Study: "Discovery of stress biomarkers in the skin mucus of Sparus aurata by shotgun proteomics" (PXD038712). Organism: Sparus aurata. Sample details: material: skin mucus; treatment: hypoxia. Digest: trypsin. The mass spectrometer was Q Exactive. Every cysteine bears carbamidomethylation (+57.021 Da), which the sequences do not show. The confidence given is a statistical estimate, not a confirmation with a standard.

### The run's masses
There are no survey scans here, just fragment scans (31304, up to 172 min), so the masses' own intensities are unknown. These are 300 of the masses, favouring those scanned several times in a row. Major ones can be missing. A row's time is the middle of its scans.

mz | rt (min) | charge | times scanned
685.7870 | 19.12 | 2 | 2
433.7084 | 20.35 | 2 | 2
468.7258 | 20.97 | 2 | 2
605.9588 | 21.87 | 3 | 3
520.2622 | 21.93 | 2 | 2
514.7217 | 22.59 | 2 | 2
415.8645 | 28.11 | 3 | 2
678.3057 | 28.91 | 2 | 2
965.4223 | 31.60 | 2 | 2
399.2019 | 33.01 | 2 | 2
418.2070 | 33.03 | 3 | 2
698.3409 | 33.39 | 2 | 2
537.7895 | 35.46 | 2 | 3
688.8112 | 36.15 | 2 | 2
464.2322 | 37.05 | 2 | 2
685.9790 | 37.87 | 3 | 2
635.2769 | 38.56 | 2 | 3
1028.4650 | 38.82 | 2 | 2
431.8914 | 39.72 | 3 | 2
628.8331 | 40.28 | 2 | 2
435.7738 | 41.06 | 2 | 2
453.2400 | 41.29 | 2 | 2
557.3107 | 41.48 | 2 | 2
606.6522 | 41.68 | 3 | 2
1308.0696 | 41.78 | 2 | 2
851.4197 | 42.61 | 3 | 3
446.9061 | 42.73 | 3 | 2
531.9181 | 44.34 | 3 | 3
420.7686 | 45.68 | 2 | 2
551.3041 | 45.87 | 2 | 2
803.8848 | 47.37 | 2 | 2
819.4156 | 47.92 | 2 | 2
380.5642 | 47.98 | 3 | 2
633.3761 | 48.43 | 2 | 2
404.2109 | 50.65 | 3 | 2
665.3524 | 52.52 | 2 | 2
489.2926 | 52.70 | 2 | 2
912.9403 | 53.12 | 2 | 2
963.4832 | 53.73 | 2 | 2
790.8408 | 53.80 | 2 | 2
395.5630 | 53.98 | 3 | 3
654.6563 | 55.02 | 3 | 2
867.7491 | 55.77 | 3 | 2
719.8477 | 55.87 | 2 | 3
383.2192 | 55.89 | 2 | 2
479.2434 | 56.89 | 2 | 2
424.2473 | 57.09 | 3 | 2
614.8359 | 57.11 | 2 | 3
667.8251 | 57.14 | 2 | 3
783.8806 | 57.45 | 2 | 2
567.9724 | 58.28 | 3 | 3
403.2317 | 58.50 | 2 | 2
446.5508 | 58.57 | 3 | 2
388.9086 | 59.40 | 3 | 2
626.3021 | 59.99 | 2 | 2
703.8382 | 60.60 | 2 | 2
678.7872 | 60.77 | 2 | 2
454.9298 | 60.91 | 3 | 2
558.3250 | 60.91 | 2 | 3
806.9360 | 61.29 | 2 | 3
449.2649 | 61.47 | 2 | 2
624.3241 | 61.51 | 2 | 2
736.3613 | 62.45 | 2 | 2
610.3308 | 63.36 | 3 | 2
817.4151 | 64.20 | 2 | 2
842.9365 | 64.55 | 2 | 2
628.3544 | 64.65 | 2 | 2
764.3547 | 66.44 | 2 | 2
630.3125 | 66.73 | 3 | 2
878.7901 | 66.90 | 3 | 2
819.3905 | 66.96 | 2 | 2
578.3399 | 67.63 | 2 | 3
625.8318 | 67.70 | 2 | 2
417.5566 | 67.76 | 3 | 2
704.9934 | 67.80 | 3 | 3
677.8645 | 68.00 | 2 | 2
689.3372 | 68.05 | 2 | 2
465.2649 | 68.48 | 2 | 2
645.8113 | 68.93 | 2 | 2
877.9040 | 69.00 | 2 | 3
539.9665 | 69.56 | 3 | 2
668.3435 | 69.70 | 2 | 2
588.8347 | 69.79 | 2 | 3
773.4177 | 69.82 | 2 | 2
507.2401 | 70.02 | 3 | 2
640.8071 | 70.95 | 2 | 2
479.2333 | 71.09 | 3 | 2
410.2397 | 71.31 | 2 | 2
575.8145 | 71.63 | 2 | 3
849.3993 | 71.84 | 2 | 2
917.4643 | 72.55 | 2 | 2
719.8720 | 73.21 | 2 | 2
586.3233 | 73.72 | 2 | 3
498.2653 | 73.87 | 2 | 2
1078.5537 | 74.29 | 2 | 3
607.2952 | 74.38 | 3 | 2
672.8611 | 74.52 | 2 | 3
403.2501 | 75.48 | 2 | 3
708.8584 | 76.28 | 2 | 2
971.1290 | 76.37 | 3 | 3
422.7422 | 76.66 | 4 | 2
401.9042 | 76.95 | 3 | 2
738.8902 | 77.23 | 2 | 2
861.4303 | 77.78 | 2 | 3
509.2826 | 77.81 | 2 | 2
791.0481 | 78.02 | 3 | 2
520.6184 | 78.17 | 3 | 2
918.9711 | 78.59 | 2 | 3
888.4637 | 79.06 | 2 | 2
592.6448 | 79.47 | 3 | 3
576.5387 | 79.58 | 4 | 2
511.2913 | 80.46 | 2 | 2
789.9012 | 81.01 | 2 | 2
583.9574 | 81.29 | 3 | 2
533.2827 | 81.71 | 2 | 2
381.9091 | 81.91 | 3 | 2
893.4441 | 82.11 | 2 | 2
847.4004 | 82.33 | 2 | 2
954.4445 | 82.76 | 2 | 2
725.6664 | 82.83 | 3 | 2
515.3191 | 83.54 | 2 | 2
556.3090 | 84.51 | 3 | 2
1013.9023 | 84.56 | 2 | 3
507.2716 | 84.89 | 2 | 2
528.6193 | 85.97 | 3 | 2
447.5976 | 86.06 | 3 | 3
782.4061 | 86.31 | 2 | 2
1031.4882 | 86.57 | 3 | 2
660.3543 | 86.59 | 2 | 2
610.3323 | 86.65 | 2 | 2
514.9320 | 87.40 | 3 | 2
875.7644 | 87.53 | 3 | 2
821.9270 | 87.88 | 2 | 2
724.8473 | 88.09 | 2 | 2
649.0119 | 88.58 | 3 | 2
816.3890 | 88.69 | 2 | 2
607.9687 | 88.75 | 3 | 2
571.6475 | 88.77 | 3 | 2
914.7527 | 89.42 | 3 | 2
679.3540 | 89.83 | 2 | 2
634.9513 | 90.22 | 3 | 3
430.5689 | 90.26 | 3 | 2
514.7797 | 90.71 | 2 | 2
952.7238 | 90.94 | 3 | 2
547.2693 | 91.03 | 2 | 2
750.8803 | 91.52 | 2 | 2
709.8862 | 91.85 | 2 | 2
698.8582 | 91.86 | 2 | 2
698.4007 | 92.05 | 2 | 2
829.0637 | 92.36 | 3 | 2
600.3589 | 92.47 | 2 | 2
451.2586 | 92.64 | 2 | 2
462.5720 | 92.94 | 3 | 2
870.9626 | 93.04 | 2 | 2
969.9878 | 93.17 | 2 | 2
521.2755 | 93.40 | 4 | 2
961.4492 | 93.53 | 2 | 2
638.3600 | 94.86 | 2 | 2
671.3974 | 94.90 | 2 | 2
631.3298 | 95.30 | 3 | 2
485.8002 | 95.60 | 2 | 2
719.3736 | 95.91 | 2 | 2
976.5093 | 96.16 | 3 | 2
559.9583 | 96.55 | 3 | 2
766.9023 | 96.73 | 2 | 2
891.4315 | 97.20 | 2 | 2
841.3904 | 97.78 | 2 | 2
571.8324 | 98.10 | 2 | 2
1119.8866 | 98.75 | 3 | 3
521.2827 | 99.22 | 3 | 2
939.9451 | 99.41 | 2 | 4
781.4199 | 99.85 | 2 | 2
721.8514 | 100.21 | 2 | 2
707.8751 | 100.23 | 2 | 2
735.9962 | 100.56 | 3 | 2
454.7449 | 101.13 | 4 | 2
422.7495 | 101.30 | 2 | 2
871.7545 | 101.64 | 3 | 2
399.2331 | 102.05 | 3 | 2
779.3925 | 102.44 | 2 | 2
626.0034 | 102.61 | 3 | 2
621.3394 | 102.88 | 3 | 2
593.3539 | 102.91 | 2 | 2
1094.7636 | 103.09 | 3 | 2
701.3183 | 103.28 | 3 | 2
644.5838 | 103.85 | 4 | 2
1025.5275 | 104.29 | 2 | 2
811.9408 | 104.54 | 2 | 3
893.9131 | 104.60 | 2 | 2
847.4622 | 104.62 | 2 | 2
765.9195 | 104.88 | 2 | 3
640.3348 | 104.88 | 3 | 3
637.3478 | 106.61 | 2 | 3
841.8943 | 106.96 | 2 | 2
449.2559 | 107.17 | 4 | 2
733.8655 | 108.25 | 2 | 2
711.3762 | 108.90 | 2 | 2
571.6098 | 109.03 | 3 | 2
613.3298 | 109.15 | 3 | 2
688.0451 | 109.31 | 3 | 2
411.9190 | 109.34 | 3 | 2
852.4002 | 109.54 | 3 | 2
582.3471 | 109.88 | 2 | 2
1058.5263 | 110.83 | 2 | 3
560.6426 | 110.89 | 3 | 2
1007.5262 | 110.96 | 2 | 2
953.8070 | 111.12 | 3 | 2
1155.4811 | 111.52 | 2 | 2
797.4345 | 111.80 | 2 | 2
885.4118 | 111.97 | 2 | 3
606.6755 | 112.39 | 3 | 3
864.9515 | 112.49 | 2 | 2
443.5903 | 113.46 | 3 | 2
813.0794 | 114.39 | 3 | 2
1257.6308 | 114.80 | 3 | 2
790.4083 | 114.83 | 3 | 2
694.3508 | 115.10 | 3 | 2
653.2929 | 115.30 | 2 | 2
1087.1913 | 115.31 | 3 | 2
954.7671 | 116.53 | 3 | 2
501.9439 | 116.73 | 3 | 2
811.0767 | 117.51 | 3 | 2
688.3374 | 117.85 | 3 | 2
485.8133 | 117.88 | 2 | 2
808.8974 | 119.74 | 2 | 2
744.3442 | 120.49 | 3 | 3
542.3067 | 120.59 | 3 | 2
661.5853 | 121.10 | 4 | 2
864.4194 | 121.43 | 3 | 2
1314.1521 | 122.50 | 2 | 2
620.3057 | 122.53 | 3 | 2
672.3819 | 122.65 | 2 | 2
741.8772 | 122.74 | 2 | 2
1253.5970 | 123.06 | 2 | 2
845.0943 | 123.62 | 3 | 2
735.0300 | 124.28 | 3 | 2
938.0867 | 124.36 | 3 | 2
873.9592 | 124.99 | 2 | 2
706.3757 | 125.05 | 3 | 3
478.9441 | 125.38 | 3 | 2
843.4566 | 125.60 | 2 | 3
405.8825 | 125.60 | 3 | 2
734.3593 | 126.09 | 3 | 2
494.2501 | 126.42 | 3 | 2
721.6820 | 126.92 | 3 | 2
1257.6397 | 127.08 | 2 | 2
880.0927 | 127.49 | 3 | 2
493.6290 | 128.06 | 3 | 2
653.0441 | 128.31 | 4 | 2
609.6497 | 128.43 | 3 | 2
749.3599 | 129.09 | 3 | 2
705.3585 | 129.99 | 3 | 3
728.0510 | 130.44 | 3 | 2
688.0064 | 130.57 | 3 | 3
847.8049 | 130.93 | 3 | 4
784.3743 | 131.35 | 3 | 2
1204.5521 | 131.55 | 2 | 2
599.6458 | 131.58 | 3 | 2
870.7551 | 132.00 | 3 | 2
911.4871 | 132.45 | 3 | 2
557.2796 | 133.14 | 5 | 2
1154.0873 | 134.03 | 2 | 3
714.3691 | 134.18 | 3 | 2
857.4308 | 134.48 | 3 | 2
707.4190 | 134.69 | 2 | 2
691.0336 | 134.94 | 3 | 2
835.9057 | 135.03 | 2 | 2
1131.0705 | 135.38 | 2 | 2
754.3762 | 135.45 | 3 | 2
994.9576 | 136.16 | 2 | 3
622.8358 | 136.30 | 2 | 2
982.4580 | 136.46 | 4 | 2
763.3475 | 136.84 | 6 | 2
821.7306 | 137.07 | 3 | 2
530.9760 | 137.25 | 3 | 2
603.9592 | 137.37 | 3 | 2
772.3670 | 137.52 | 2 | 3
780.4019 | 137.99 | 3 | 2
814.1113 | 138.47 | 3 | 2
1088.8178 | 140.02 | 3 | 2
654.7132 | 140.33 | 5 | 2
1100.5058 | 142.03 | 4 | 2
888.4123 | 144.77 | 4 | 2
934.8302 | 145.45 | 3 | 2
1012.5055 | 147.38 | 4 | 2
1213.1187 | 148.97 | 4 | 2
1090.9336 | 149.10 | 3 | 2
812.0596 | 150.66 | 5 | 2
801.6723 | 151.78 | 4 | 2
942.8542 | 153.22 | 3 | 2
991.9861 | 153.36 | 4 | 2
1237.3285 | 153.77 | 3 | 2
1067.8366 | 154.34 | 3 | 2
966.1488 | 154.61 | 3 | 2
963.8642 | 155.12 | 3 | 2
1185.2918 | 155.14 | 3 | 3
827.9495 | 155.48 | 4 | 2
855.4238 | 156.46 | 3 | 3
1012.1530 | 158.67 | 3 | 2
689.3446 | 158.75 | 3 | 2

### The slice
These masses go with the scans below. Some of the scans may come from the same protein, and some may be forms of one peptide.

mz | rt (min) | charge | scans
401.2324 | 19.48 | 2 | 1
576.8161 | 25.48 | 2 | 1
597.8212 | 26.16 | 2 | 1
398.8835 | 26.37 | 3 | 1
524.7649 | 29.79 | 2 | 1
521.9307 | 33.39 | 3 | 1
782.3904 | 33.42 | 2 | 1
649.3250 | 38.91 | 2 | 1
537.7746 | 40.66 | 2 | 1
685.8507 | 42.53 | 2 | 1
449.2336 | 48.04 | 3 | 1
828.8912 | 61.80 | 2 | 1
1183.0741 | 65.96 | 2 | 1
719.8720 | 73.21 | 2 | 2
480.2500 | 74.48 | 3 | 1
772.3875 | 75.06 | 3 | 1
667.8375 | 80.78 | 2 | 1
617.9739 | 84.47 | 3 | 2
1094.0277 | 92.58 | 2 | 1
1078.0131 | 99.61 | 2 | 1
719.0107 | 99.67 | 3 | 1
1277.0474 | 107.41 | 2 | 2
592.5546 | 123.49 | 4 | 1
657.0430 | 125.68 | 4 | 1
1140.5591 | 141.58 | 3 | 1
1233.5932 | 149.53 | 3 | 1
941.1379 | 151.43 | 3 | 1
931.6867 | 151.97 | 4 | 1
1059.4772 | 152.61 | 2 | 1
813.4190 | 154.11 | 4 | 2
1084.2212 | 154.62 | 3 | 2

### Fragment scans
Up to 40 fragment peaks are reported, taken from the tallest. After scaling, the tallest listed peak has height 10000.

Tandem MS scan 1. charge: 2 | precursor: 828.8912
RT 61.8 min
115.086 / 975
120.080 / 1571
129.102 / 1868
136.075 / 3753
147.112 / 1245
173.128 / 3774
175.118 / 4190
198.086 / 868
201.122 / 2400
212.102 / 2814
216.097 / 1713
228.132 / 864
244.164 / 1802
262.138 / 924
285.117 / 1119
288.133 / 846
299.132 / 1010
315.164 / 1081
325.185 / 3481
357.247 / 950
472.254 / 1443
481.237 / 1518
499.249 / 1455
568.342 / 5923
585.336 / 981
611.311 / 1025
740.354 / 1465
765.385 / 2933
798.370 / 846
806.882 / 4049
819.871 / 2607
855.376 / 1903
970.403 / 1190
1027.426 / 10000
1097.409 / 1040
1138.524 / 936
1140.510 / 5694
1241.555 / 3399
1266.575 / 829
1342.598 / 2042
Best hit: SLNTTLGDDEYTTAR
Match confidence: 0.99
Runners-up: none found
Fragment annotation: [(175.12, "y1"), (611.31, "y5"), (740.35, "y6"), (855.38, "y7"), (970.40, "y8"), (1027.43, "y9"), (1140.51, "y10"), (1241.56, "y11"), (1342.60, "y12"), (201.12, "b2"), (315.16, "b3"), (499.25, "b5-18"), (173.13, "a2"), (819.87, "prec-18^2+"), (198.09, "NT-18 internal"), (216.10, "NT internal"), (228.13, "LN internal"), (136.08, "imm. Y")]

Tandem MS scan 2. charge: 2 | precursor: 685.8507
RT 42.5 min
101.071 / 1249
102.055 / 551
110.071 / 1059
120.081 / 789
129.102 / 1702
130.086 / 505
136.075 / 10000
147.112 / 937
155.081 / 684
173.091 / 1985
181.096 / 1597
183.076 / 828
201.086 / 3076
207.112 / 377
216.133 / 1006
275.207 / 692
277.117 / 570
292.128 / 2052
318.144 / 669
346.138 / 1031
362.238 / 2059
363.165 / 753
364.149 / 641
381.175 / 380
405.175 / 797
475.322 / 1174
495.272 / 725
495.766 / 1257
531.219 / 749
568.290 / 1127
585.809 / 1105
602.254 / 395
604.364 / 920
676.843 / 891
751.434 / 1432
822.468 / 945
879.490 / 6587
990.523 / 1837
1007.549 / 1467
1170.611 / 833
Best hit: EAYQGAFEISKK
Match confidence: 0.99
Runners-up: none found
Fragment annotation: [(147.11, "y1"), (275.21, "y2"), (362.24, "y3"), (475.32, "y4"), (604.36, "y5"), (751.43, "y6"), (822.47, "y7"), (879.49, "y8"), (1007.55, "y9"), (1170.61, "y10"), (585.81, "y10^2+"), (201.09, "b2"), (364.15, "b3"), (129.10, "y1-18"), (130.09, "y1-17"), (990.52, "y9-17"), (495.27, "y9-18^2+"), (495.77, "y9-17^2+"), (183.08, "b2-18"), (346.14, "b3-18"), (531.22, "b5-18"), (602.25, "b6-18"), (102.06, "a1"), (173.09, "a2"), (676.84, "prec-18^2+"), (216.13, "SK internal"), (277.12, "FE internal"), (292.13, "YQ internal"), (363.17, "AYQ internal"), (405.18, "GAFE internal"), (101.07, "imm. Q"), (120.08, "imm. F"), (136.08, "imm. Y")]

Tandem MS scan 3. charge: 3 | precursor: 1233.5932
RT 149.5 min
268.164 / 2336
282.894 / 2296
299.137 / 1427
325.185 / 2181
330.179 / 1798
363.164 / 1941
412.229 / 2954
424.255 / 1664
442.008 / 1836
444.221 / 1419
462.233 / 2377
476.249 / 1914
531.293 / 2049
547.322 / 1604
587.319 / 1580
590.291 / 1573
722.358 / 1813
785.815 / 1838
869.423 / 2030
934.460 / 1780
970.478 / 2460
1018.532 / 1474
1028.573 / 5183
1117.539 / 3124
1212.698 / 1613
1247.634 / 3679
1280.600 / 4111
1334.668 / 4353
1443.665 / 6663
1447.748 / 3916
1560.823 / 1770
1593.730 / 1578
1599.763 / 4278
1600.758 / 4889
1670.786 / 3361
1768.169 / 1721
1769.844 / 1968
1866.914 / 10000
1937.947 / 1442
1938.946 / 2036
Best hit: VFTNIGDAYDSSSGVFTAPVAGVYYFTFFYHAGK
Match confidence: 0.90
Runners-up: none found
Fragment annotation: [(412.23, "y4"), (722.36, "y6"), (869.42, "y7"), (970.48, "y8"), (1117.54, "y9"), (1280.60, "y10"), (1443.67, "y11"), (1599.76, "y13"), (1670.79, "y14"), (1769.84, "y15"), (1866.91, "y16"), (1937.95, "y17"), (462.23, "b4"), (330.18, "b3-18"), (444.22, "b4-18"), (268.16, "APV internal"), (325.19, "PVAG internal"), (363.16, "FTN internal"), (424.26, "PVAGV internal"), (476.25, "FTNI internal"), (587.32, "PVAGVY internal"), (1600.76, "y13 isotope"), (1938.95, "y17 isotope")]

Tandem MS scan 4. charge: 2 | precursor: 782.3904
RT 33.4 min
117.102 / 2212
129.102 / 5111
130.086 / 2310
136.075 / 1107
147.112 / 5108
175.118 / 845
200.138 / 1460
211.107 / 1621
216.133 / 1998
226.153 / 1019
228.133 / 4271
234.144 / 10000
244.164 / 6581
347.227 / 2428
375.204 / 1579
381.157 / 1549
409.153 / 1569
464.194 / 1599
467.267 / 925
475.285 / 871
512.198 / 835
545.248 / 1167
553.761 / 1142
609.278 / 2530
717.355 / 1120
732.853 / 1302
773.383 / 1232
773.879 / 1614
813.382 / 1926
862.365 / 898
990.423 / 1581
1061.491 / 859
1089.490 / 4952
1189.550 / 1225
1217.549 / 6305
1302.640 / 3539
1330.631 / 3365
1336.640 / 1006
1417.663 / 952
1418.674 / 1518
Best hit: VQQGERDFEQISK
Match confidence: 0.99
Runners-up: none found
Fragment annotation: [(147.11, "y1"), (234.14, "y2"), (347.23, "y3"), (475.29, "y4"), (1336.64, "y11"), (732.85, "y12^2+"), (228.13, "b2"), (813.38, "b7"), (1089.49, "b9"), (545.25, "b9^2+"), (1217.55, "b10"), (609.28, "b10^2+"), (1330.63, "b11"), (1417.66, "b12"), (129.10, "y1-18"), (130.09, "y1-17"), (216.13, "y2-18"), (211.11, "b2-17"), (200.14, "a2"), (1061.49, "a9"), (1189.55, "a10"), (1302.64, "a11"), (773.38, "prec-18^2+"), (773.88, "prec-17^2+"), (1418.67, "b12 isotope")]

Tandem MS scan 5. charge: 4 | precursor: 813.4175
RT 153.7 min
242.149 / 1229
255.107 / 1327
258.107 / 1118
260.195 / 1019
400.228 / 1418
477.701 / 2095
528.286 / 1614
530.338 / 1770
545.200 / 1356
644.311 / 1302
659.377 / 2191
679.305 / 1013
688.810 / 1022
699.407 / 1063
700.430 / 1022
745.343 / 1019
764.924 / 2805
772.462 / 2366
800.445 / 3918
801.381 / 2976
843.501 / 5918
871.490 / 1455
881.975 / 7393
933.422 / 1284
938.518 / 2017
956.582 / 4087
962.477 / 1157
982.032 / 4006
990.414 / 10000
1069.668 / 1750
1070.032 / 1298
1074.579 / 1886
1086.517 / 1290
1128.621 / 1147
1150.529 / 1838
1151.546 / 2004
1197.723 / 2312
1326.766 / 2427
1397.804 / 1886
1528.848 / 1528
Best hit: [+42.0106]-STSKPNMSDLGQSLYAMAEQLIALENRLK
Match confidence: 0.98
Runners-up: none found
Fragment annotation: [(260.20, "y2"), (530.34, "y4"), (659.38, "y5"), (772.46, "y6"), (843.50, "y7"), (956.58, "y8"), (1069.67, "y9"), (1197.72, "y10"), (1326.77, "y11"), (1397.80, "y12"), (699.41, "y12^2+"), (1528.85, "y13"), (764.92, "y13^2+"), (800.45, "y14^2+"), (881.98, "y15^2+"), (938.52, "y16^2+"), (982.03, "y17^2+"), (1074.58, "y19^2+"), (990.41, "b9"), (679.31, "b13-18^2+"), (242.15, "QL internal"), (258.11, "EQ internal"), (545.20, "PNMSD internal")]

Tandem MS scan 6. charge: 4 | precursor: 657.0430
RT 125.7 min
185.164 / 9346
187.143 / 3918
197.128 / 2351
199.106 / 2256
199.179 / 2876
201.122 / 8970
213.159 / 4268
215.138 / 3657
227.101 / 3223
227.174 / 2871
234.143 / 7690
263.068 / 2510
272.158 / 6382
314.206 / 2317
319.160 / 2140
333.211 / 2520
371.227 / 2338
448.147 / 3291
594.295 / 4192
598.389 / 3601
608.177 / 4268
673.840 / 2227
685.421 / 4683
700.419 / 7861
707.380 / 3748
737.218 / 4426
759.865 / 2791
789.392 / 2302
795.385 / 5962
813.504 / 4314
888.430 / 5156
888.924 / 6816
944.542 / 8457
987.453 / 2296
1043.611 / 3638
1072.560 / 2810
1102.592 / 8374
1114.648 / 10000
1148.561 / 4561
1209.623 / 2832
Best hit: M[+15.9949]DANCEIWAGDHHTSFSGFLVSK
Match confidence: 0.99
Runners-up: none found
Fragment annotation: [(234.14, "y2"), (333.21, "y3"), (1072.56, "y10"), (1209.62, "y11"), (673.84, "y12^2+"), (759.87, "y14^2+"), (795.39, "y15^2+"), (888.43, "y16^2+"), (263.07, "b2"), (448.15, "b4"), (608.18, "b5"), (737.22, "b6"), (215.14, "y4-17^2+"), (888.92, "y16^2+ isotope")]

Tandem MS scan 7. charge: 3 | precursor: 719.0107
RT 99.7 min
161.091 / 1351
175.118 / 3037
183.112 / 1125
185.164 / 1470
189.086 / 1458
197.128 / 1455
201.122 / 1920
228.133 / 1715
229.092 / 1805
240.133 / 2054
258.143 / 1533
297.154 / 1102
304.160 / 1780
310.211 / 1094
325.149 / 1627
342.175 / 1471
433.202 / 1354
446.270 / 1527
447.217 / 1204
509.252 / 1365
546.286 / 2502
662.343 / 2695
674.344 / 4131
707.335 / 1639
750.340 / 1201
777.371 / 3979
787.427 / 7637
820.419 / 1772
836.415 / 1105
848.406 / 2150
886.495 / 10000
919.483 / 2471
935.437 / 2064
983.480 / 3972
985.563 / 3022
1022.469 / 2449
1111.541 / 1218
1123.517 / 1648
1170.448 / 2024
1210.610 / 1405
Best hit: TSYDTTDSGGNAVVLQLEER
Match confidence: 0.90
Runners-up: none found
Fragment annotation: [(175.12, "y1"), (304.16, "y2"), (433.20, "y3"), (546.29, "y4"), (674.34, "y5"), (787.43, "y6"), (886.50, "y7"), (985.56, "y8"), (189.09, "b2"), (1170.45, "b12"), (836.42, "y16-17^2+"), (161.09, "a2"), (229.09, "GGN internal")]
Apparently also in the isolation window: INGGIYLM[+15.9949]IDNAK (2+, m/z 719.37): b2 228.13, b4 342.18, y4 447.22, y6 707.34, y7 820.42, y8 983.48, y11 1210.61

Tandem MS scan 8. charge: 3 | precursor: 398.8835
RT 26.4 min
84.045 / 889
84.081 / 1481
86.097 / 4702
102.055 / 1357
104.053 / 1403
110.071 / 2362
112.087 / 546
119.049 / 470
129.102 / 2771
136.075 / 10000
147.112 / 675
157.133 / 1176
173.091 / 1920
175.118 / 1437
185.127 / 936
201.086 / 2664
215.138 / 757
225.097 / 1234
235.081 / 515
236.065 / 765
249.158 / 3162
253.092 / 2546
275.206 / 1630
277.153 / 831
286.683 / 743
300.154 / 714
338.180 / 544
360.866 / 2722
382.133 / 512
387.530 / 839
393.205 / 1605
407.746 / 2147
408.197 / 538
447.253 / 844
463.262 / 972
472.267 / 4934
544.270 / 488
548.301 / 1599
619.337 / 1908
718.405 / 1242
Best hit: YLAEVATGDKK
Match confidence: 0.99
Runners-up: none found
Fragment annotation: [(147.11, "y1"), (275.21, "y2"), (447.25, "y4"), (548.30, "y5"), (619.34, "y6"), (718.41, "y7"), (277.15, "b2"), (129.10, "y1-18"), (249.16, "a2"), (393.21, "prec-17^3+"), (157.13, "LA-28 internal"), (173.09, "AT internal"), (185.13, "LA internal"), (201.09, "AE internal"), (300.15, "AEV internal"), (84.05, "imm. E-18"), (84.08, "imm. K-17"), (86.10, "imm. L/I"), (102.06, "imm. E"), (136.08, "imm. Y")]

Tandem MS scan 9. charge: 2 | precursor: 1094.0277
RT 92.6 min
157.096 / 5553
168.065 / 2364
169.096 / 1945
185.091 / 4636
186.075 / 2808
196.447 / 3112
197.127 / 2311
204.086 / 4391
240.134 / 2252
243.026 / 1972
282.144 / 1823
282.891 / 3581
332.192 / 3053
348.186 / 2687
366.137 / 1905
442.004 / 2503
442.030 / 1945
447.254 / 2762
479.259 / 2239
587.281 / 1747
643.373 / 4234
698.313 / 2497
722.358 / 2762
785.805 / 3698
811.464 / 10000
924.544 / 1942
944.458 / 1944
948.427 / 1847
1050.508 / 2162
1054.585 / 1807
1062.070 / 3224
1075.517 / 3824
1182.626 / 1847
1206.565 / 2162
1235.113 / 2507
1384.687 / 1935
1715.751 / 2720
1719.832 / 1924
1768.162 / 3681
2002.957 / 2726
Best hit: SPPADTFSSDEELPAPVVSNK
Match confidence: 0.99
Runners-up: none found
Fragment annotation: [(348.19, "y3"), (447.25, "y4"), (643.37, "y6"), (811.46, "y8"), (924.54, "y9"), (1182.63, "y11"), (1384.69, "y13"), (1719.83, "y16"), (2002.96, "y19"), (1050.51, "y20^2+"), (185.09, "b2"), (282.14, "b3"), (698.31, "b7-18"), (157.10, "a2"), (169.10, "PA internal"), (197.13, "PV internal")]

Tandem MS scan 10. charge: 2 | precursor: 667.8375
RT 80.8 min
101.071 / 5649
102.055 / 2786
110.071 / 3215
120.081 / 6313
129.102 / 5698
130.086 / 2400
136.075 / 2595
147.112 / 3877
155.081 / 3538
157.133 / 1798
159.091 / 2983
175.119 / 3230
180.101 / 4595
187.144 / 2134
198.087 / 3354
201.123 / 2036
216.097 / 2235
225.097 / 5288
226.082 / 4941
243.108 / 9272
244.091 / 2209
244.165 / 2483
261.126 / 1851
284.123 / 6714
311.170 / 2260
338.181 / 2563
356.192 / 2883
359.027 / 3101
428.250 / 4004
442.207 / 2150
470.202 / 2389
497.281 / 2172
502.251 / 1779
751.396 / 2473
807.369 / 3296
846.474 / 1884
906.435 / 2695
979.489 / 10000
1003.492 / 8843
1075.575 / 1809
Best hit: QNIPMTVEQFK
Match confidence: 0.90
Runners-up: none found
Fragment annotation: [(147.11, "y1"), (751.40, "y6"), (979.49, "y8"), (243.11, "b2"), (356.19, "b3"), (129.10, "y1-18"), (130.09, "y1-17"), (225.10, "b2-18"), (226.08, "b2-17"), (338.18, "b3-18"), (101.07, "a1"), (102.06, "imm. E"), (120.08, "imm. F")]

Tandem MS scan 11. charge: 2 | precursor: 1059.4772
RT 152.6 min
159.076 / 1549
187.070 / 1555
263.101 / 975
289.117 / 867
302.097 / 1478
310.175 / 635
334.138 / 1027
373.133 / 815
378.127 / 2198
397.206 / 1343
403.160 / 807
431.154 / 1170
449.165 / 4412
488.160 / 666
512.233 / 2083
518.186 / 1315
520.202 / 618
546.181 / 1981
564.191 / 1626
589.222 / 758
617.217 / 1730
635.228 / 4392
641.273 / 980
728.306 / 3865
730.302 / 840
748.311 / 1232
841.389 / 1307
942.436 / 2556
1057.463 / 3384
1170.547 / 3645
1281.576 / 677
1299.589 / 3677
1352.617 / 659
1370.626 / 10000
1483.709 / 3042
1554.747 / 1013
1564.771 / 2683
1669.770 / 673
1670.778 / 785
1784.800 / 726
Best hit: N[+0.9840]AFDDAIAELDTLSEDSYK
Match confidence: 0.99
Runners-up: none found
Fragment annotation: [(310.18, "y2"), (397.21, "y3"), (512.23, "y4"), (641.27, "y5"), (728.31, "y6"), (841.39, "y7"), (942.44, "y8"), (1057.46, "y9"), (1170.55, "y10"), (1299.59, "y11"), (1370.63, "y12"), (1483.71, "y13"), (1554.75, "y14"), (1669.77, "y15"), (1784.80, "y16"), (187.07, "b2"), (334.14, "b3"), (449.17, "b4"), (564.19, "b5"), (635.23, "b6"), (748.31, "b7"), (1281.58, "y11-18"), (1352.62, "y12-18"), (431.15, "b4-18"), (546.18, "b5-18"), (617.22, "b6-18"), (730.30, "b7-18"), (159.08, "a2"), (263.10, "FD internal"), (302.10, "DDA internal"), (378.13, "FDD internal"), (1670.78, "y15 isotope")]

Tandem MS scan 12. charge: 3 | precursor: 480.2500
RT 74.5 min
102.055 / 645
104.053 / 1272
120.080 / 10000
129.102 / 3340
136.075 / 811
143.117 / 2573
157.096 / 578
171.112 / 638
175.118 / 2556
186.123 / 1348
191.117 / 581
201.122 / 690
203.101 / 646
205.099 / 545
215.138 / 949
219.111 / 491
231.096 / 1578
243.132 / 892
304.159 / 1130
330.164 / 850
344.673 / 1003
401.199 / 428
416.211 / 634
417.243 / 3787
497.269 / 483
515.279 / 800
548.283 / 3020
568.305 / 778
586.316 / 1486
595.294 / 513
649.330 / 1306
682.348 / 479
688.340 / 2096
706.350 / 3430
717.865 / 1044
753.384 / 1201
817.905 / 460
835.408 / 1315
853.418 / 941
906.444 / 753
Best hit: GKTEVAFGTMLER
Match confidence: 0.99
Runners-up: none found
Fragment annotation: [(175.12, "y1"), (304.16, "y2"), (417.24, "y3"), (548.28, "y4"), (649.33, "y5"), (706.35, "y6"), (853.42, "y7"), (186.12, "b2"), (416.21, "b4"), (515.28, "b5"), (586.32, "b6"), (688.34, "y6-18"), (344.67, "y6-18^2+"), (835.41, "y7-18"), (906.44, "y8-18"), (682.35, "y12-18^2+"), (497.27, "b5-18"), (568.31, "b6-18"), (143.12, "VA-28 internal"), (171.11, "VA internal"), (191.12, "AF-28 internal"), (203.10, "TE-28 internal"), (215.14, "LE-28 internal"), (219.11, "AF internal"), (231.10, "TE internal"), (243.13, "LE internal"), (330.16, "TEV internal"), (401.20, "TEVA internal"), (102.06, "imm. E"), (104.05, "imm. M"), (120.08, "imm. F")]

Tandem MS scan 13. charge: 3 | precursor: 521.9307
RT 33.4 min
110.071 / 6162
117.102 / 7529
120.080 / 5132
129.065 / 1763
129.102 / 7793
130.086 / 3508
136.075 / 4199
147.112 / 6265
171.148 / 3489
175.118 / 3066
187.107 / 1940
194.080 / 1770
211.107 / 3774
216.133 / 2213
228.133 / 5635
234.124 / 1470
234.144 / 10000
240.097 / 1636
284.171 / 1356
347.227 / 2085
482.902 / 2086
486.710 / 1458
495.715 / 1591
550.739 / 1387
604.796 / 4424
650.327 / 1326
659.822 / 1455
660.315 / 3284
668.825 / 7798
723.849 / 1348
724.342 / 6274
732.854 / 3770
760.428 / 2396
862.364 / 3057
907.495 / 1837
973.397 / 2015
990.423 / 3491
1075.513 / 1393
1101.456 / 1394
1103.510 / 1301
Same neutral mass as scan 4, in a different charge state and at about the same time. Recurring here: scan 4's b2, y1, y2, y3 and y12^2+.
Best hit: VQQGERDFEQISK
Match confidence: 0.99
Runners-up: none found
Fragment annotation: [(147.11, "y1"), (234.14, "y2"), (347.23, "y3"), (604.80, "y10^2+"), (668.83, "y11^2+"), (732.85, "y12^2+"), (228.13, "b2"), (129.10, "y1-18"), (130.09, "y1-17"), (216.13, "y2-18"), (659.82, "y11-18^2+"), (660.32, "y11-17^2+"), (723.85, "y12-18^2+"), (724.34, "y12-17^2+"), (211.11, "b2-17"), (120.08, "imm. F")]

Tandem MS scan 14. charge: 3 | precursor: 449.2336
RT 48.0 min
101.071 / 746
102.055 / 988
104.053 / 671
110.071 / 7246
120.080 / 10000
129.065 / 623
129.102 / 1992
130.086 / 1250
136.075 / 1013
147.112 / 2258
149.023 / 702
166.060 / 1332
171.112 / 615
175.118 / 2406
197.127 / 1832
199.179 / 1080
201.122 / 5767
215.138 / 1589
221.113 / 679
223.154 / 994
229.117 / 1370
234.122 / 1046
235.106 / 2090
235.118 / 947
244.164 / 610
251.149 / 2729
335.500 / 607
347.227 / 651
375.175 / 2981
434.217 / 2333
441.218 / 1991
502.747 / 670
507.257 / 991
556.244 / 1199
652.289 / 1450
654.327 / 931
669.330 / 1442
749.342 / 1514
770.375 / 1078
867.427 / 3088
Best hit: DLLHPTIDHER
Match confidence: 0.99
Runners-up: none found
Fragment annotation: [(175.12, "y1"), (441.22, "y3"), (221.11, "y3^2+"), (556.24, "y4"), (669.33, "y5"), (770.38, "y6"), (867.43, "y7"), (434.22, "y7^2+"), (502.75, "y8^2+"), (335.50, "y8^3+"), (229.12, "b2"), (201.12, "a2"), (102.06, "imm. E"), (110.07, "imm. H")]

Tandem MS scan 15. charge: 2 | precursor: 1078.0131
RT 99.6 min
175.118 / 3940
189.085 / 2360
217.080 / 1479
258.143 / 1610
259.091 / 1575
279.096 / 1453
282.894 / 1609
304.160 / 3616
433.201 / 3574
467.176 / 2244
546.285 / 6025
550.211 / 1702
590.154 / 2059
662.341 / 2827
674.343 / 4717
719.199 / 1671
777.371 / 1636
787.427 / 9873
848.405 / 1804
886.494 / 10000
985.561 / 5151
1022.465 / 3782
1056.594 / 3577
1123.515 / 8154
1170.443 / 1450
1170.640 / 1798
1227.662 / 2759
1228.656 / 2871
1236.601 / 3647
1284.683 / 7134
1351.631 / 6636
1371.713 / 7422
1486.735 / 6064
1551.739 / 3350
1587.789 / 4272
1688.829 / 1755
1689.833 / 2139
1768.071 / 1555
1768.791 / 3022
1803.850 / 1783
The same neutral mass as scan 7, at another charge and at about the same time. Shared peaks include that scan's y1, y2, y3, y4, y5, y6, y7 and y8.
Best hit: TSYDTTDSGGNAVVLQLEER
Match confidence: 0.99
Runners-up: none found
Fragment annotation: [(175.12, "y1"), (304.16, "y2"), (433.20, "y3"), (546.29, "y4"), (674.34, "y5"), (787.43, "y6"), (886.49, "y7"), (985.56, "y8"), (1056.59, "y9"), (1170.64, "y10"), (1227.66, "y11"), (1284.68, "y12"), (1371.71, "y13"), (1486.74, "y14"), (1587.79, "y15"), (1688.83, "y16"), (1803.85, "y17"), (189.09, "b2"), (467.18, "b4"), (1170.44, "b12"), (550.21, "b5-18"), (217.08, "DT internal"), (259.09, "EE internal"), (279.10, "YD internal"), (1228.66, "y11 isotope"), (1689.83, "y16 isotope")]

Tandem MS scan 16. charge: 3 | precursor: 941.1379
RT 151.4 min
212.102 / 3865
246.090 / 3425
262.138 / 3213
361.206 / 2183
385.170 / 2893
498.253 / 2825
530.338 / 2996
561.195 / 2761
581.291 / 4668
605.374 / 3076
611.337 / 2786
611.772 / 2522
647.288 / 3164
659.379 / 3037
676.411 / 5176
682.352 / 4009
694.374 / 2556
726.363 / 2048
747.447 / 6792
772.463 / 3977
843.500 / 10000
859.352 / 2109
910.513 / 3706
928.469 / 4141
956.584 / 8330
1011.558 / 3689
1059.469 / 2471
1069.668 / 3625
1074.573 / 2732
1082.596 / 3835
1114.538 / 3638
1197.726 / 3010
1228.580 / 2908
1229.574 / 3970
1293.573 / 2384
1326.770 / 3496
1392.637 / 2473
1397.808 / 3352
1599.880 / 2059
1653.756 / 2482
Against scan 5, this peptide measures about 429.25 Da lighter. Recurring here: that scan's y6, y7, y8, y9, y10, y11, y12 and y19^2+.
Best hit: PNM[+15.9949]SDLGQSLYAMAEQLIALENRLK
Match confidence: 0.90
Runners-up: none found
Fragment annotation: [(530.34, "y4"), (659.38, "y5"), (772.46, "y6"), (843.50, "y7"), (956.58, "y8"), (1069.67, "y9"), (1197.73, "y10"), (1326.77, "y11"), (1397.81, "y12"), (1599.88, "y14"), (1074.57, "y19^2+"), (212.10, "b2"), (561.20, "b5"), (859.35, "b8"), (1059.47, "b10"), (1293.57, "b12"), (1229.57, "b12-64")]

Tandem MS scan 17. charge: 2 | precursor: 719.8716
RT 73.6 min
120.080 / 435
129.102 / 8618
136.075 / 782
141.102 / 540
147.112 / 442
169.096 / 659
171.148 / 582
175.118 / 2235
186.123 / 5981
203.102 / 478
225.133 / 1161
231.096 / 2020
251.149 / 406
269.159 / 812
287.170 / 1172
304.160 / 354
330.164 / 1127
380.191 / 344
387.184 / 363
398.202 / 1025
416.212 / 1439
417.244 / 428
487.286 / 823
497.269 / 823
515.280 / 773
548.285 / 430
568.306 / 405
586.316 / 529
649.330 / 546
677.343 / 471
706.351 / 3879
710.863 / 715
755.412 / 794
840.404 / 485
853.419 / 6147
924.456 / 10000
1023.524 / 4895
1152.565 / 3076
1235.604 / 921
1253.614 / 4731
Same neutral mass as scan 12, at another charge. Recurring here: that scan's b6, y1, y2, y3, y4, y5, y6 and y7.
Best hit: GKTEVAFGTMLER
Match confidence: 0.99
Runners-up: none found
Fragment annotation: [(175.12, "y1"), (304.16, "y2"), (417.24, "y3"), (548.29, "y4"), (649.33, "y5"), (706.35, "y6"), (853.42, "y7"), (924.46, "y8"), (1023.52, "y9"), (1152.57, "y10"), (1253.61, "y11"), (186.12, "b2"), (287.17, "b3"), (416.21, "b4"), (515.28, "b5"), (586.32, "b6"), (1235.60, "y11-18"), (169.10, "b2-17"), (269.16, "b3-18"), (398.20, "b4-18"), (497.27, "b5-18"), (568.31, "b6-18"), (487.29, "a5"), (710.86, "prec-18^2+"), (203.10, "TE-28 internal"), (231.10, "TE internal"), (330.16, "TEV internal"), (120.08, "imm. F")]

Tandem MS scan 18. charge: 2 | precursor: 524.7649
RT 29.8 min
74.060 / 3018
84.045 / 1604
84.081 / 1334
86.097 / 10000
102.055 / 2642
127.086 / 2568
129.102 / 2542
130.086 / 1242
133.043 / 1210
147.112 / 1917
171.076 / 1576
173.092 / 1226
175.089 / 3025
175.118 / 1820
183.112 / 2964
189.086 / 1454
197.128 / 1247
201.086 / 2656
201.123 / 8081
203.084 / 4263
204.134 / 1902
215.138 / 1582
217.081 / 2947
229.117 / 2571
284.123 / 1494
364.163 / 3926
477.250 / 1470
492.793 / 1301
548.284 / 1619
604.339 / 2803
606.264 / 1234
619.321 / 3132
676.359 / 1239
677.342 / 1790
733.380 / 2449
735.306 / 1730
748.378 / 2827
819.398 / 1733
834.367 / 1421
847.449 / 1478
Best hit: [+42.0106]-ATSASSQLNK
Match confidence: 0.60
Runners-up: other (prob. 0.40)
Fragment annotation: [(147.11, "y1"), (676.36, "y6"), (129.10, "y1-18"), (130.09, "y1-17"), (284.12, "b3-18"), (74.06, "imm. T"), (84.05, "imm. Q-17"), (84.08, "imm. K-17"), (86.10, "imm. L/I")]

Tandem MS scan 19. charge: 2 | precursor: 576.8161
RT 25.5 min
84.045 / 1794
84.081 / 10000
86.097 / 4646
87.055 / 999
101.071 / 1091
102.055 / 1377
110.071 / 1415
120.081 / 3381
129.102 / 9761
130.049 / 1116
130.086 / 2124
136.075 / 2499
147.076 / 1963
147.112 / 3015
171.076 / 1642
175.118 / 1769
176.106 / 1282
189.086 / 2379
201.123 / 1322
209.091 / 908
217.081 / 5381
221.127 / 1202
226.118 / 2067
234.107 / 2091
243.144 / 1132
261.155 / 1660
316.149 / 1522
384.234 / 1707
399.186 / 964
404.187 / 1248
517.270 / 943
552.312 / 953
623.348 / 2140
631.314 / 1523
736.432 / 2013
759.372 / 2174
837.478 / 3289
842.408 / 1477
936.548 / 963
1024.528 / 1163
Best hit: unidentified

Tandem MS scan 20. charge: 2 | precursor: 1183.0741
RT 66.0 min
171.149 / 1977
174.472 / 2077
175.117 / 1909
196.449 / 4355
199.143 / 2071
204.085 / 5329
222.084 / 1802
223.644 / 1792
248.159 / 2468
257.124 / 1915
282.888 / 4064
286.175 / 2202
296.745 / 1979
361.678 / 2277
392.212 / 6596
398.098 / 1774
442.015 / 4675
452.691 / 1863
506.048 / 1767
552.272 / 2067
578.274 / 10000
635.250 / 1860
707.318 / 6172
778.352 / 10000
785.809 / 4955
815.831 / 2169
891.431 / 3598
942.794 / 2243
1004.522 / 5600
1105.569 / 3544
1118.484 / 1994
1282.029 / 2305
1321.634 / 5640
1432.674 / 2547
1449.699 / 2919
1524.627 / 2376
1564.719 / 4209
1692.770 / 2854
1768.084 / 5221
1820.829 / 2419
Best hit: VVSSTAQQDQSETLLAEGEGSTK
Match confidence: 0.99
Runners-up: none found
Fragment annotation: [(248.16, "y2"), (392.21, "y4"), (578.27, "y6"), (707.32, "y7"), (778.35, "y8"), (891.43, "y9"), (1004.52, "y10"), (1105.57, "y11"), (1321.63, "y13"), (1449.70, "y14"), (1564.72, "y15"), (1692.77, "y16"), (1820.83, "y17"), (199.14, "b2"), (286.18, "b3"), (1432.67, "y14-17"), (171.15, "a2"), (257.12, "QQ internal")]

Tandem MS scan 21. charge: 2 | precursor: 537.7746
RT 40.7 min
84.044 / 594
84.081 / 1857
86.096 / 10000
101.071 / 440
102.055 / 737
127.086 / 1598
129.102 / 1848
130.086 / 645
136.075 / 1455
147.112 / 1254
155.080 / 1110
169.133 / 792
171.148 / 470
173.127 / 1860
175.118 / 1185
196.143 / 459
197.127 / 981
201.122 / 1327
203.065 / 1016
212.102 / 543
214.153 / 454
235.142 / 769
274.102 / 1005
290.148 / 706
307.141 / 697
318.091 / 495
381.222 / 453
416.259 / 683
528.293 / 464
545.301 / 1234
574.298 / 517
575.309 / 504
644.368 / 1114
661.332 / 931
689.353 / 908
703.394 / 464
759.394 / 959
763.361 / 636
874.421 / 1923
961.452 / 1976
Best hit: LSDDIGALDR
Match confidence: 0.99
Runners-up: none found
Fragment annotation: [(175.12, "y1"), (644.37, "y6"), (759.39, "y7"), (874.42, "y8"), (961.45, "y9"), (201.12, "b2"), (173.13, "a2"), (203.07, "SD internal"), (318.09, "SDD internal"), (86.10, "imm. L/I")]

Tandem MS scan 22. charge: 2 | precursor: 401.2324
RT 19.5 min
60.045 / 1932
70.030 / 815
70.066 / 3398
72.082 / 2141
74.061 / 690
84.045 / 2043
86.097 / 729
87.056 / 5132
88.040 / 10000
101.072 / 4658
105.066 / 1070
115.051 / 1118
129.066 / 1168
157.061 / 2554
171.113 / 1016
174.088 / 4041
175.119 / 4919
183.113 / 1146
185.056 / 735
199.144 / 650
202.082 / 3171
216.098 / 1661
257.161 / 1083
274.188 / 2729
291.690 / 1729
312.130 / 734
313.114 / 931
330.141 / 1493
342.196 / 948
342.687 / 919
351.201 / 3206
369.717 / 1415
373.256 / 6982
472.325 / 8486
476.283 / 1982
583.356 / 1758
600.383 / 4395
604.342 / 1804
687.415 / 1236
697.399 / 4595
Best hit: NSQVVVR
Match confidence: 0.99
Runners-up: none found
Fragment annotation: [(175.12, "y1"), (274.19, "y2"), (373.26, "y3"), (472.33, "y4"), (600.38, "y5"), (687.42, "y6"), (202.08, "b2"), (330.14, "b3"), (257.16, "y2-17"), (583.36, "y5-17"), (185.06, "b2-17"), (312.13, "b3-18"), (313.11, "b3-17"), (87.06, "a1"), (174.09, "a2"), (199.14, "VV internal"), (216.10, "SQ internal"), (60.05, "imm. S"), (72.08, "imm. V"), (84.05, "imm. Q-17"), (101.07, "imm. Q")]

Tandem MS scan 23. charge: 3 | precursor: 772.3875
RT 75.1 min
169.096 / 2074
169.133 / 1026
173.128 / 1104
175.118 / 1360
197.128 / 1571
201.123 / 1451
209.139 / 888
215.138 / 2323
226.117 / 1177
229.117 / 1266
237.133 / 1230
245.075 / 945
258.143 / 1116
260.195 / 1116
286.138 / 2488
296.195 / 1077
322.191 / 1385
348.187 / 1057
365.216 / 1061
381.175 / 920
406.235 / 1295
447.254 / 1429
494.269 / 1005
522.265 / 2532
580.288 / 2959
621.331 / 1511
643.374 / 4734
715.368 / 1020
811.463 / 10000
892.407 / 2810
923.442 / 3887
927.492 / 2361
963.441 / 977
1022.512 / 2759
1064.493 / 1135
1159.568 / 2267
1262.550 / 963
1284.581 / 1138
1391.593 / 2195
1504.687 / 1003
Relative to scan 9, the neutral mass is about 128.10 Da heavier. The peaks in common include scan 9's y3, y4, y6 and y8.
Best hit: KSPPADTFSSDEELPAPVVSNK
Match confidence: 0.90
Runners-up: none found
Fragment annotation: [(348.19, "y3"), (447.25, "y4"), (643.37, "y6"), (322.19, "y6^2+"), (811.46, "y8"), (406.24, "y8^2+"), (1262.55, "b12"), (1391.59, "b13"), (1504.69, "b14"), (296.20, "PVV internal"), (365.22, "PAPV internal"), (381.18, "PPAD internal")]

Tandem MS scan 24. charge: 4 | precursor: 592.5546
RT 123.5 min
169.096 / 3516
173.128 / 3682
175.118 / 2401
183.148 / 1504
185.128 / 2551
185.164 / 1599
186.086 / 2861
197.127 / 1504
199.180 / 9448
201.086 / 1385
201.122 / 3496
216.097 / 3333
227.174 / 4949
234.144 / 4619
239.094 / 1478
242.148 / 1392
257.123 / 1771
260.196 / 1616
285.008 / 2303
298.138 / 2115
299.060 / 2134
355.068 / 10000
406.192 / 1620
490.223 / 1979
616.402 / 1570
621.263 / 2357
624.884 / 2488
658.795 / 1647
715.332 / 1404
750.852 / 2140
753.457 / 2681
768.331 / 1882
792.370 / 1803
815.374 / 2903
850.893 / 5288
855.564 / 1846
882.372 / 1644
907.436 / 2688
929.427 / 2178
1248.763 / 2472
Best hit: LLAAGQLAEALSHYHSAVEGDSK
Match confidence: 0.99
Runners-up: none found
Fragment annotation: [(234.14, "y2"), (406.19, "y4"), (792.37, "y8"), (929.43, "y9"), (658.80, "y12^2+"), (715.33, "y13^2+"), (750.85, "y14^2+"), (815.37, "y15^2+"), (850.89, "y16^2+"), (907.44, "y17^2+"), (227.17, "b2"), (199.18, "a2"), (257.12, "AGQ internal")]

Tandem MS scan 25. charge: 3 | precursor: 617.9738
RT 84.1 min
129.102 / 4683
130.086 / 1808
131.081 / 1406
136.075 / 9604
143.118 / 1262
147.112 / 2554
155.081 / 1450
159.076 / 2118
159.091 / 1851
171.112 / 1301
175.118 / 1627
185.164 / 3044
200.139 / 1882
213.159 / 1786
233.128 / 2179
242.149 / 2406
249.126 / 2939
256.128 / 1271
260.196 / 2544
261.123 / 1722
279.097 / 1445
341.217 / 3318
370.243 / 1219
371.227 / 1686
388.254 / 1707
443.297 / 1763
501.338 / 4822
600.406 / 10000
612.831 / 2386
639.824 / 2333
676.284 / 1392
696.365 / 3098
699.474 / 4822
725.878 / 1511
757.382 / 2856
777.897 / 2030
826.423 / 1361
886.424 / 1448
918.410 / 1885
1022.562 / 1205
Best hit: ASYDTNDSGGNAVVLQLK
Match confidence: 0.90
Runners-up: none found
Fragment annotation: [(147.11, "y1"), (260.20, "y2"), (388.25, "y3"), (501.34, "y4"), (600.41, "y5"), (699.47, "y6"), (159.08, "b2"), (129.10, "y1-18"), (130.09, "y1-17"), (370.24, "y3-18"), (371.23, "y3-17"), (757.38, "y15-17^2+"), (131.08, "a2"), (143.12, "AV-28 internal"), (171.11, "AV internal"), (185.16, "VL-28 internal"), (213.16, "VL internal"), (242.15, "LQ internal"), (279.10, "YD internal"), (341.22, "VLQ internal"), (136.08, "imm. Y")]

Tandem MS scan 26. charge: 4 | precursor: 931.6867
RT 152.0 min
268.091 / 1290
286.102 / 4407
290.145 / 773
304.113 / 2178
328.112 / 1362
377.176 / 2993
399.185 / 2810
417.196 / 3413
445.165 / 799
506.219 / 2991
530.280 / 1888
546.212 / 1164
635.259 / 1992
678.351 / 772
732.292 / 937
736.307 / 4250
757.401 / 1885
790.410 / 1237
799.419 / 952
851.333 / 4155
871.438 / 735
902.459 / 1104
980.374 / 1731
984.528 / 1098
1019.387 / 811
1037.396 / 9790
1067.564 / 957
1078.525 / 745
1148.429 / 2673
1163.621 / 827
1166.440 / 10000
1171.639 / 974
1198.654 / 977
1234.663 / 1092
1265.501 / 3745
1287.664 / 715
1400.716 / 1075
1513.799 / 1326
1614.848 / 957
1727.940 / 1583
Best hit: DSTLIMQLLRDNLTLWTSDNQVEGEDTEESRD
Match confidence: 0.99
Runners-up: none found
Fragment annotation: [(290.15, "y2"), (377.18, "y3"), (506.22, "y4"), (635.26, "y5"), (736.31, "y6"), (851.33, "y7"), (980.37, "y8"), (1037.40, "y9"), (1166.44, "y10"), (1265.50, "y11"), (304.11, "b3"), (417.20, "b4"), (530.28, "b5"), (902.46, "b8"), (1171.64, "b10"), (1400.72, "b12"), (1513.80, "b13"), (757.40, "b13^2+"), (1614.85, "b14"), (1727.94, "b15"), (1019.39, "y9-18"), (1148.43, "y10-18"), (286.10, "b3-18"), (399.19, "b4-18"), (799.42, "b14-17^2+"), (445.17, "SDNQ internal")]

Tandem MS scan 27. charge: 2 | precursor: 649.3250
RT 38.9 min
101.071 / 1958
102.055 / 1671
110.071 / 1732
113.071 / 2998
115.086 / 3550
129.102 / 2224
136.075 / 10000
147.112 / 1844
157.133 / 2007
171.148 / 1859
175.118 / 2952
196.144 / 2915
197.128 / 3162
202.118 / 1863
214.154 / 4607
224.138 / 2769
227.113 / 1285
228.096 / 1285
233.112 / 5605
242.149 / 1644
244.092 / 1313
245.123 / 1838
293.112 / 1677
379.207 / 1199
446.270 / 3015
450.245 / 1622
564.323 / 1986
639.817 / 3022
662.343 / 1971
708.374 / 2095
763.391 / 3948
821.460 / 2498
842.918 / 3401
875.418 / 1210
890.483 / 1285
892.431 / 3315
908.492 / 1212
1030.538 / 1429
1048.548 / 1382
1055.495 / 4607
Best hit: unidentified

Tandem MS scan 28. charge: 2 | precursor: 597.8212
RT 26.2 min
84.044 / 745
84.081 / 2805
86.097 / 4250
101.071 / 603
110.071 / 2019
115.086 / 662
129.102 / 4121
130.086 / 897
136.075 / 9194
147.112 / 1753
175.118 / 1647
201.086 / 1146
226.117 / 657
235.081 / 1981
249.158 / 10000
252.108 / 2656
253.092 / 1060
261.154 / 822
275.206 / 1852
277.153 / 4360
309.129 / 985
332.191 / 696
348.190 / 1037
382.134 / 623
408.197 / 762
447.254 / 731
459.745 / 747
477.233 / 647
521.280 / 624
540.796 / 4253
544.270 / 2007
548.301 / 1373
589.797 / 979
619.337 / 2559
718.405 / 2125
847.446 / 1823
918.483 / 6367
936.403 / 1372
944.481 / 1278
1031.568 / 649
The same neutral mass as scan 8, at another charge and at about the same time. Recurring here: that scan's b2, y1, y2, y4, y5, y6 and y7.
Best hit: YLAEVATGDKK
Match confidence: 0.99
Runners-up: none found
Fragment annotation: [(147.11, "y1"), (275.21, "y2"), (447.25, "y4"), (548.30, "y5"), (619.34, "y6"), (718.41, "y7"), (847.45, "y8"), (918.48, "y9"), (459.75, "y9^2+"), (1031.57, "y10"), (277.15, "b2"), (348.19, "b3"), (477.23, "b4"), (129.10, "y1-18"), (130.09, "y1-17"), (249.16, "a2"), (201.09, "AE internal"), (84.04, "imm. E-18"), (84.08, "imm. K-17"), (86.10, "imm. L/I"), (136.08, "imm. Y")]

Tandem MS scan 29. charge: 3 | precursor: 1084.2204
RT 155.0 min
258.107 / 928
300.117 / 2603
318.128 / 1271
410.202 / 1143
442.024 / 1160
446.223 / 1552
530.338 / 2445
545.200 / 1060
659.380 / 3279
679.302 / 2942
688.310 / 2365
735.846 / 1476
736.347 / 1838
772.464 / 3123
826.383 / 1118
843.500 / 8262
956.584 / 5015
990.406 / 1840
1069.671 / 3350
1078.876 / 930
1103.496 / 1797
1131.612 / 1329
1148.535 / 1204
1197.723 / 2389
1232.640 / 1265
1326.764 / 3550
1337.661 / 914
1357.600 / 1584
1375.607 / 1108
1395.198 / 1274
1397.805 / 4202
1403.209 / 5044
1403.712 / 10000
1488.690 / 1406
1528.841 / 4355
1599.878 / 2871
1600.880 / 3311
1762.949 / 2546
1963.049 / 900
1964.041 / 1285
Same neutral mass as scan 5, in a different charge state. The peaks in common include that scan's y6, y7, y8, y9, y10, y11, y12 and y13.
Best hit: [+42.0106]-STSKPNMSDLGQSLYAMAEQLIALENRLK
Match confidence: 0.99
Runners-up: none found
Fragment annotation: [(530.34, "y4"), (659.38, "y5"), (772.46, "y6"), (843.50, "y7"), (956.58, "y8"), (1069.67, "y9"), (1197.72, "y10"), (1326.76, "y11"), (1397.81, "y12"), (1528.84, "y13"), (1599.88, "y14"), (1762.95, "y15"), (1963.05, "y17"), (1403.21, "y25^2+"), (318.13, "b3"), (446.22, "b4"), (990.41, "b9"), (1103.50, "b10"), (1375.61, "b13"), (688.31, "b13^2+"), (1488.69, "b14"), (826.38, "b15^2+"), (300.12, "b3-18"), (1357.60, "b13-18"), (679.30, "b13-18^2+"), (735.85, "b14-18^2+"), (258.11, "EQ internal"), (545.20, "PNMSD internal"), (736.35, "b14-18^2+ isotope"), (1403.71, "y25^2+ isotope"), (1600.88, "y14 isotope"), (1964.04, "y17 isotope")]

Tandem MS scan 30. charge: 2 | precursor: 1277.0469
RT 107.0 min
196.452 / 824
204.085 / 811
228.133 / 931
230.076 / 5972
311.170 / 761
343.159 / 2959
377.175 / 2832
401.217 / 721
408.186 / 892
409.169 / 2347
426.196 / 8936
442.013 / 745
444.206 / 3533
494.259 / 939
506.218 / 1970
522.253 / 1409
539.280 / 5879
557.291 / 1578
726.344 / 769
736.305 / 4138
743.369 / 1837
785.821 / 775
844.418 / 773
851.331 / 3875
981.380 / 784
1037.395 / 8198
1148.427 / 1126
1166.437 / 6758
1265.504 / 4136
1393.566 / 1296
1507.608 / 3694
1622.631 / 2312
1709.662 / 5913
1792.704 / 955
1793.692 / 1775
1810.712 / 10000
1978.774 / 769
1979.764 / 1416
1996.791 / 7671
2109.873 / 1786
Compared with scan 26, this peptide measures about 1170.64 Da lighter. The peaks in common include that scan's y3, y4, y6, y7, y9, y10 and y11. Shifted by that mass: scan 26's b12 to 230.08 (b2 here), b13 to 343.16 (b3 here), b14 to 444.21 (b4 here), b15 to 557.29 (b5 here).
Best hit: DNLTLWTSDNQVEGEDTEESRD
Match confidence: 0.99
Runners-up: none found
Fragment annotation: [(377.18, "y3"), (506.22, "y4"), (736.31, "y6"), (851.33, "y7"), (1037.40, "y9"), (1166.44, "y10"), (1265.50, "y11"), (1393.57, "y12"), (1507.61, "y13"), (1622.63, "y14"), (1709.66, "y15"), (1810.71, "y16"), (1996.79, "y17"), (2109.87, "y18"), (230.08, "b2"), (343.16, "b3"), (444.21, "b4"), (557.29, "b5"), (743.37, "b6"), (844.42, "b7"), (1148.43, "y10-18"), (1792.70, "y16-18"), (1793.69, "y16-17"), (1978.77, "y17-18"), (1979.76, "y17-17"), (426.20, "b4-18"), (539.28, "b5-18"), (726.34, "b6-17"), (228.13, "NL internal"), (401.22, "TLW internal")]

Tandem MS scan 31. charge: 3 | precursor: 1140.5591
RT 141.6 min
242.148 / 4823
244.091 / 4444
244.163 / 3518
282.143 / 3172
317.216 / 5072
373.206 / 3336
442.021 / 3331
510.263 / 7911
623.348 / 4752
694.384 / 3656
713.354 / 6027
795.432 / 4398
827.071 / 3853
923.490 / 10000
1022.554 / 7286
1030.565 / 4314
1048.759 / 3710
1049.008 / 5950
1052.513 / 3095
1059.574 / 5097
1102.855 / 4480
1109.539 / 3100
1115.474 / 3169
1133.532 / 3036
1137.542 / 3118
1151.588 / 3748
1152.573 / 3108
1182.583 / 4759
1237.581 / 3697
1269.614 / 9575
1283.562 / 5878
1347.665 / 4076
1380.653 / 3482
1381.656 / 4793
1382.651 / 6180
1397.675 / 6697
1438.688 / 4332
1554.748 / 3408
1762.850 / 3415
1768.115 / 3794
Best hit: SVEDLLGAQPHITIECTGVESCVQTAIYATR picked at isotope +1
Match confidence: 0.90
Runners-up: none found
Fragment annotation: [(510.26, "y4"), (623.35, "y5"), (694.38, "y6"), (795.43, "y7"), (923.49, "y8"), (1022.55, "y9"), (1182.58, "y10"), (1269.61, "y11"), (1554.75, "y14"), (1381.66, "y25^2+"), (1380.65, "y12-18"), (242.15, "LGA internal")]

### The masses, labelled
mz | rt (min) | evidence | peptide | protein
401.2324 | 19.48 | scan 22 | NSQVVVR | a variant or close relative of Complement C1q-like protein 4 (A0A671VUY3)
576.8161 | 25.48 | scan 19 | not assigned | -
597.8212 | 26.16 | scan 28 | YLAEVATGDKK | Tyrosine 3-monooxygenase/tryptophan 5-monooxygenase activation protein, beta polypeptide like (A0A671V5M6)
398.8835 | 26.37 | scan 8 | YLAEVATGDKK | Tyrosine 3-monooxygenase/tryptophan 5-monooxygenase activation protein, beta polypeptide like (A0A671V5M6)
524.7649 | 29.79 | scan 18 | [+42.0106]-ATSASSQLNK (uncertain) | GLUL, if the peptide is right
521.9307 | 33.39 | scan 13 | VQQGERDFEQISK | SNX2
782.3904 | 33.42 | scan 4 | VQQGERDFEQISK | SNX2
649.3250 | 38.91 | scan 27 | not assigned | -
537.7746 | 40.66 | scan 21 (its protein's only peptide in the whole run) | LSDDIGALDR | USF1 (rests on one peptide)
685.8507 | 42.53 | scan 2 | EAYQGAFEISKK | Tyrosine 3-monooxygenase/tryptophan 5-monooxygenase activation protein, beta polypeptide like (A0A671V5M6)
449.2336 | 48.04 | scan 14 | DLLHPTIDHER | rps27l
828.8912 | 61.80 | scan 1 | SLNTTLGDDEYTTAR | dis3l2
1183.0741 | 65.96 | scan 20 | VVSSTAQQDQSETLLAEGEGSTK | GBF1
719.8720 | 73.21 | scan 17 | GKTEVAFGTMLER | a variant or close relative of Complement C1q-like protein 4 (A0A671VUY3)
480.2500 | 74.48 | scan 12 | GKTEVAFGTMLER | a variant or close relative of Complement C1q-like protein 4 (A0A671VUY3)
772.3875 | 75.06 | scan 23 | KSPPADTFSSDEELPAPVVSNK | TMPO
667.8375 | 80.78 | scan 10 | QNIPMTVEQFK | GBF1
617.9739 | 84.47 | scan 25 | ASYDTNDSGGNAVVLQLK | a variant or close relative of Complement C1q-like protein 4 (A0A671VUY3)
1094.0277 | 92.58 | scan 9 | SPPADTFSSDEELPAPVVSNK | TMPO
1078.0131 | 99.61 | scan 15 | TSYDTTDSGGNAVVLQLEER | Complement C1q-like protein 4 (A0A671VUY3)
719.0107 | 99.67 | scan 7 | TSYDTTDSGGNAVVLQLEER | Complement C1q-like protein 4 (A0A671VUY3)
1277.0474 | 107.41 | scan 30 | DNLTLWTSDNQVEGEDTEESRD | Tyrosine 3-monooxygenase/tryptophan 5-monooxygenase activation protein, beta polypeptide like (A0A671V5M6)
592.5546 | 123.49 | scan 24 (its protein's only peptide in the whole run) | LLAAGQLAEALSHYHSAVEGDSK | dnajc3b (rests on one peptide)
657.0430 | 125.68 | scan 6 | M[+15.9949]DANCEIWAGDHHTSFSGFLVSK | Complement C1q-like protein 4 (A0A671VUY3)
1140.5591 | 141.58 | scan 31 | SVEDLLGAQPHITIECTGVESCVQTAIYATR picked at isotope +1 | SORD
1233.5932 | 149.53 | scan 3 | VFTNIGDAYDSSSGVFTAPVAGVYYFTFFYHAGK | Complement C1q-like protein 4 (A0A671VUY3)
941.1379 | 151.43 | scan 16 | PNM[+15.9949]SDLGQSLYAMAEQLIALENRLK | Complement C1q-like protein 4 (A0A671VUY3)
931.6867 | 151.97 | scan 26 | DSTLIMQLLRDNLTLWTSDNQVEGEDTEESRD | Tyrosine 3-monooxygenase/tryptophan 5-monooxygenase activation protein, beta polypeptide like (A0A671V5M6)
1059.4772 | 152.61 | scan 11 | N[+0.9840]AFDDAIAELDTLSEDSYK | Tyrosine 3-monooxygenase/tryptophan 5-monooxygenase activation protein, beta polypeptide like (A0A671V5M6)
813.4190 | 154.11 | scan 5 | [+42.0106]-STSKPNMSDLGQSLYAMAEQLIALENRLK | Complement C1q-like protein 4 (A0A671VUY3)
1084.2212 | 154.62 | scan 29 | [+42.0106]-STSKPNMSDLGQSLYAMAEQLIALENRLK | Complement C1q-like protein 4 (A0A671VUY3)

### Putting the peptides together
- Scans 2, 8, 11, 26, 28 and 30: 5 peptides of Tyrosine 3-monooxygenase/tryptophan 5-monooxygenase activation protein, beta polypeptide like (LOC115567184, A0A671V5M6). These scans cover residues 132-142, 151-162 and 198-248 of its 248 residues.
- Scans 3, 5, 6, 7, 12, 15, 16, 17, 22, 25 and 29: 8 peptides of Complement C1q-like protein 4 (LOC115589657, A0A671VUY3) or of its close relatives.
- Scans 9 and 23: 2 peptides of Thymopoietin b (TMPO, A0A671VAU6). These scans cover residues 52-73 of its 370 residues.
- Scans 10 and 20: 2 peptides of Golgi-specific brefeldin A-resistance guanine nucleotide exchange factor 1 (GBF1, A0A671UFB0). These scans cover residues 595-617 and 843-853 of its 1876 residues.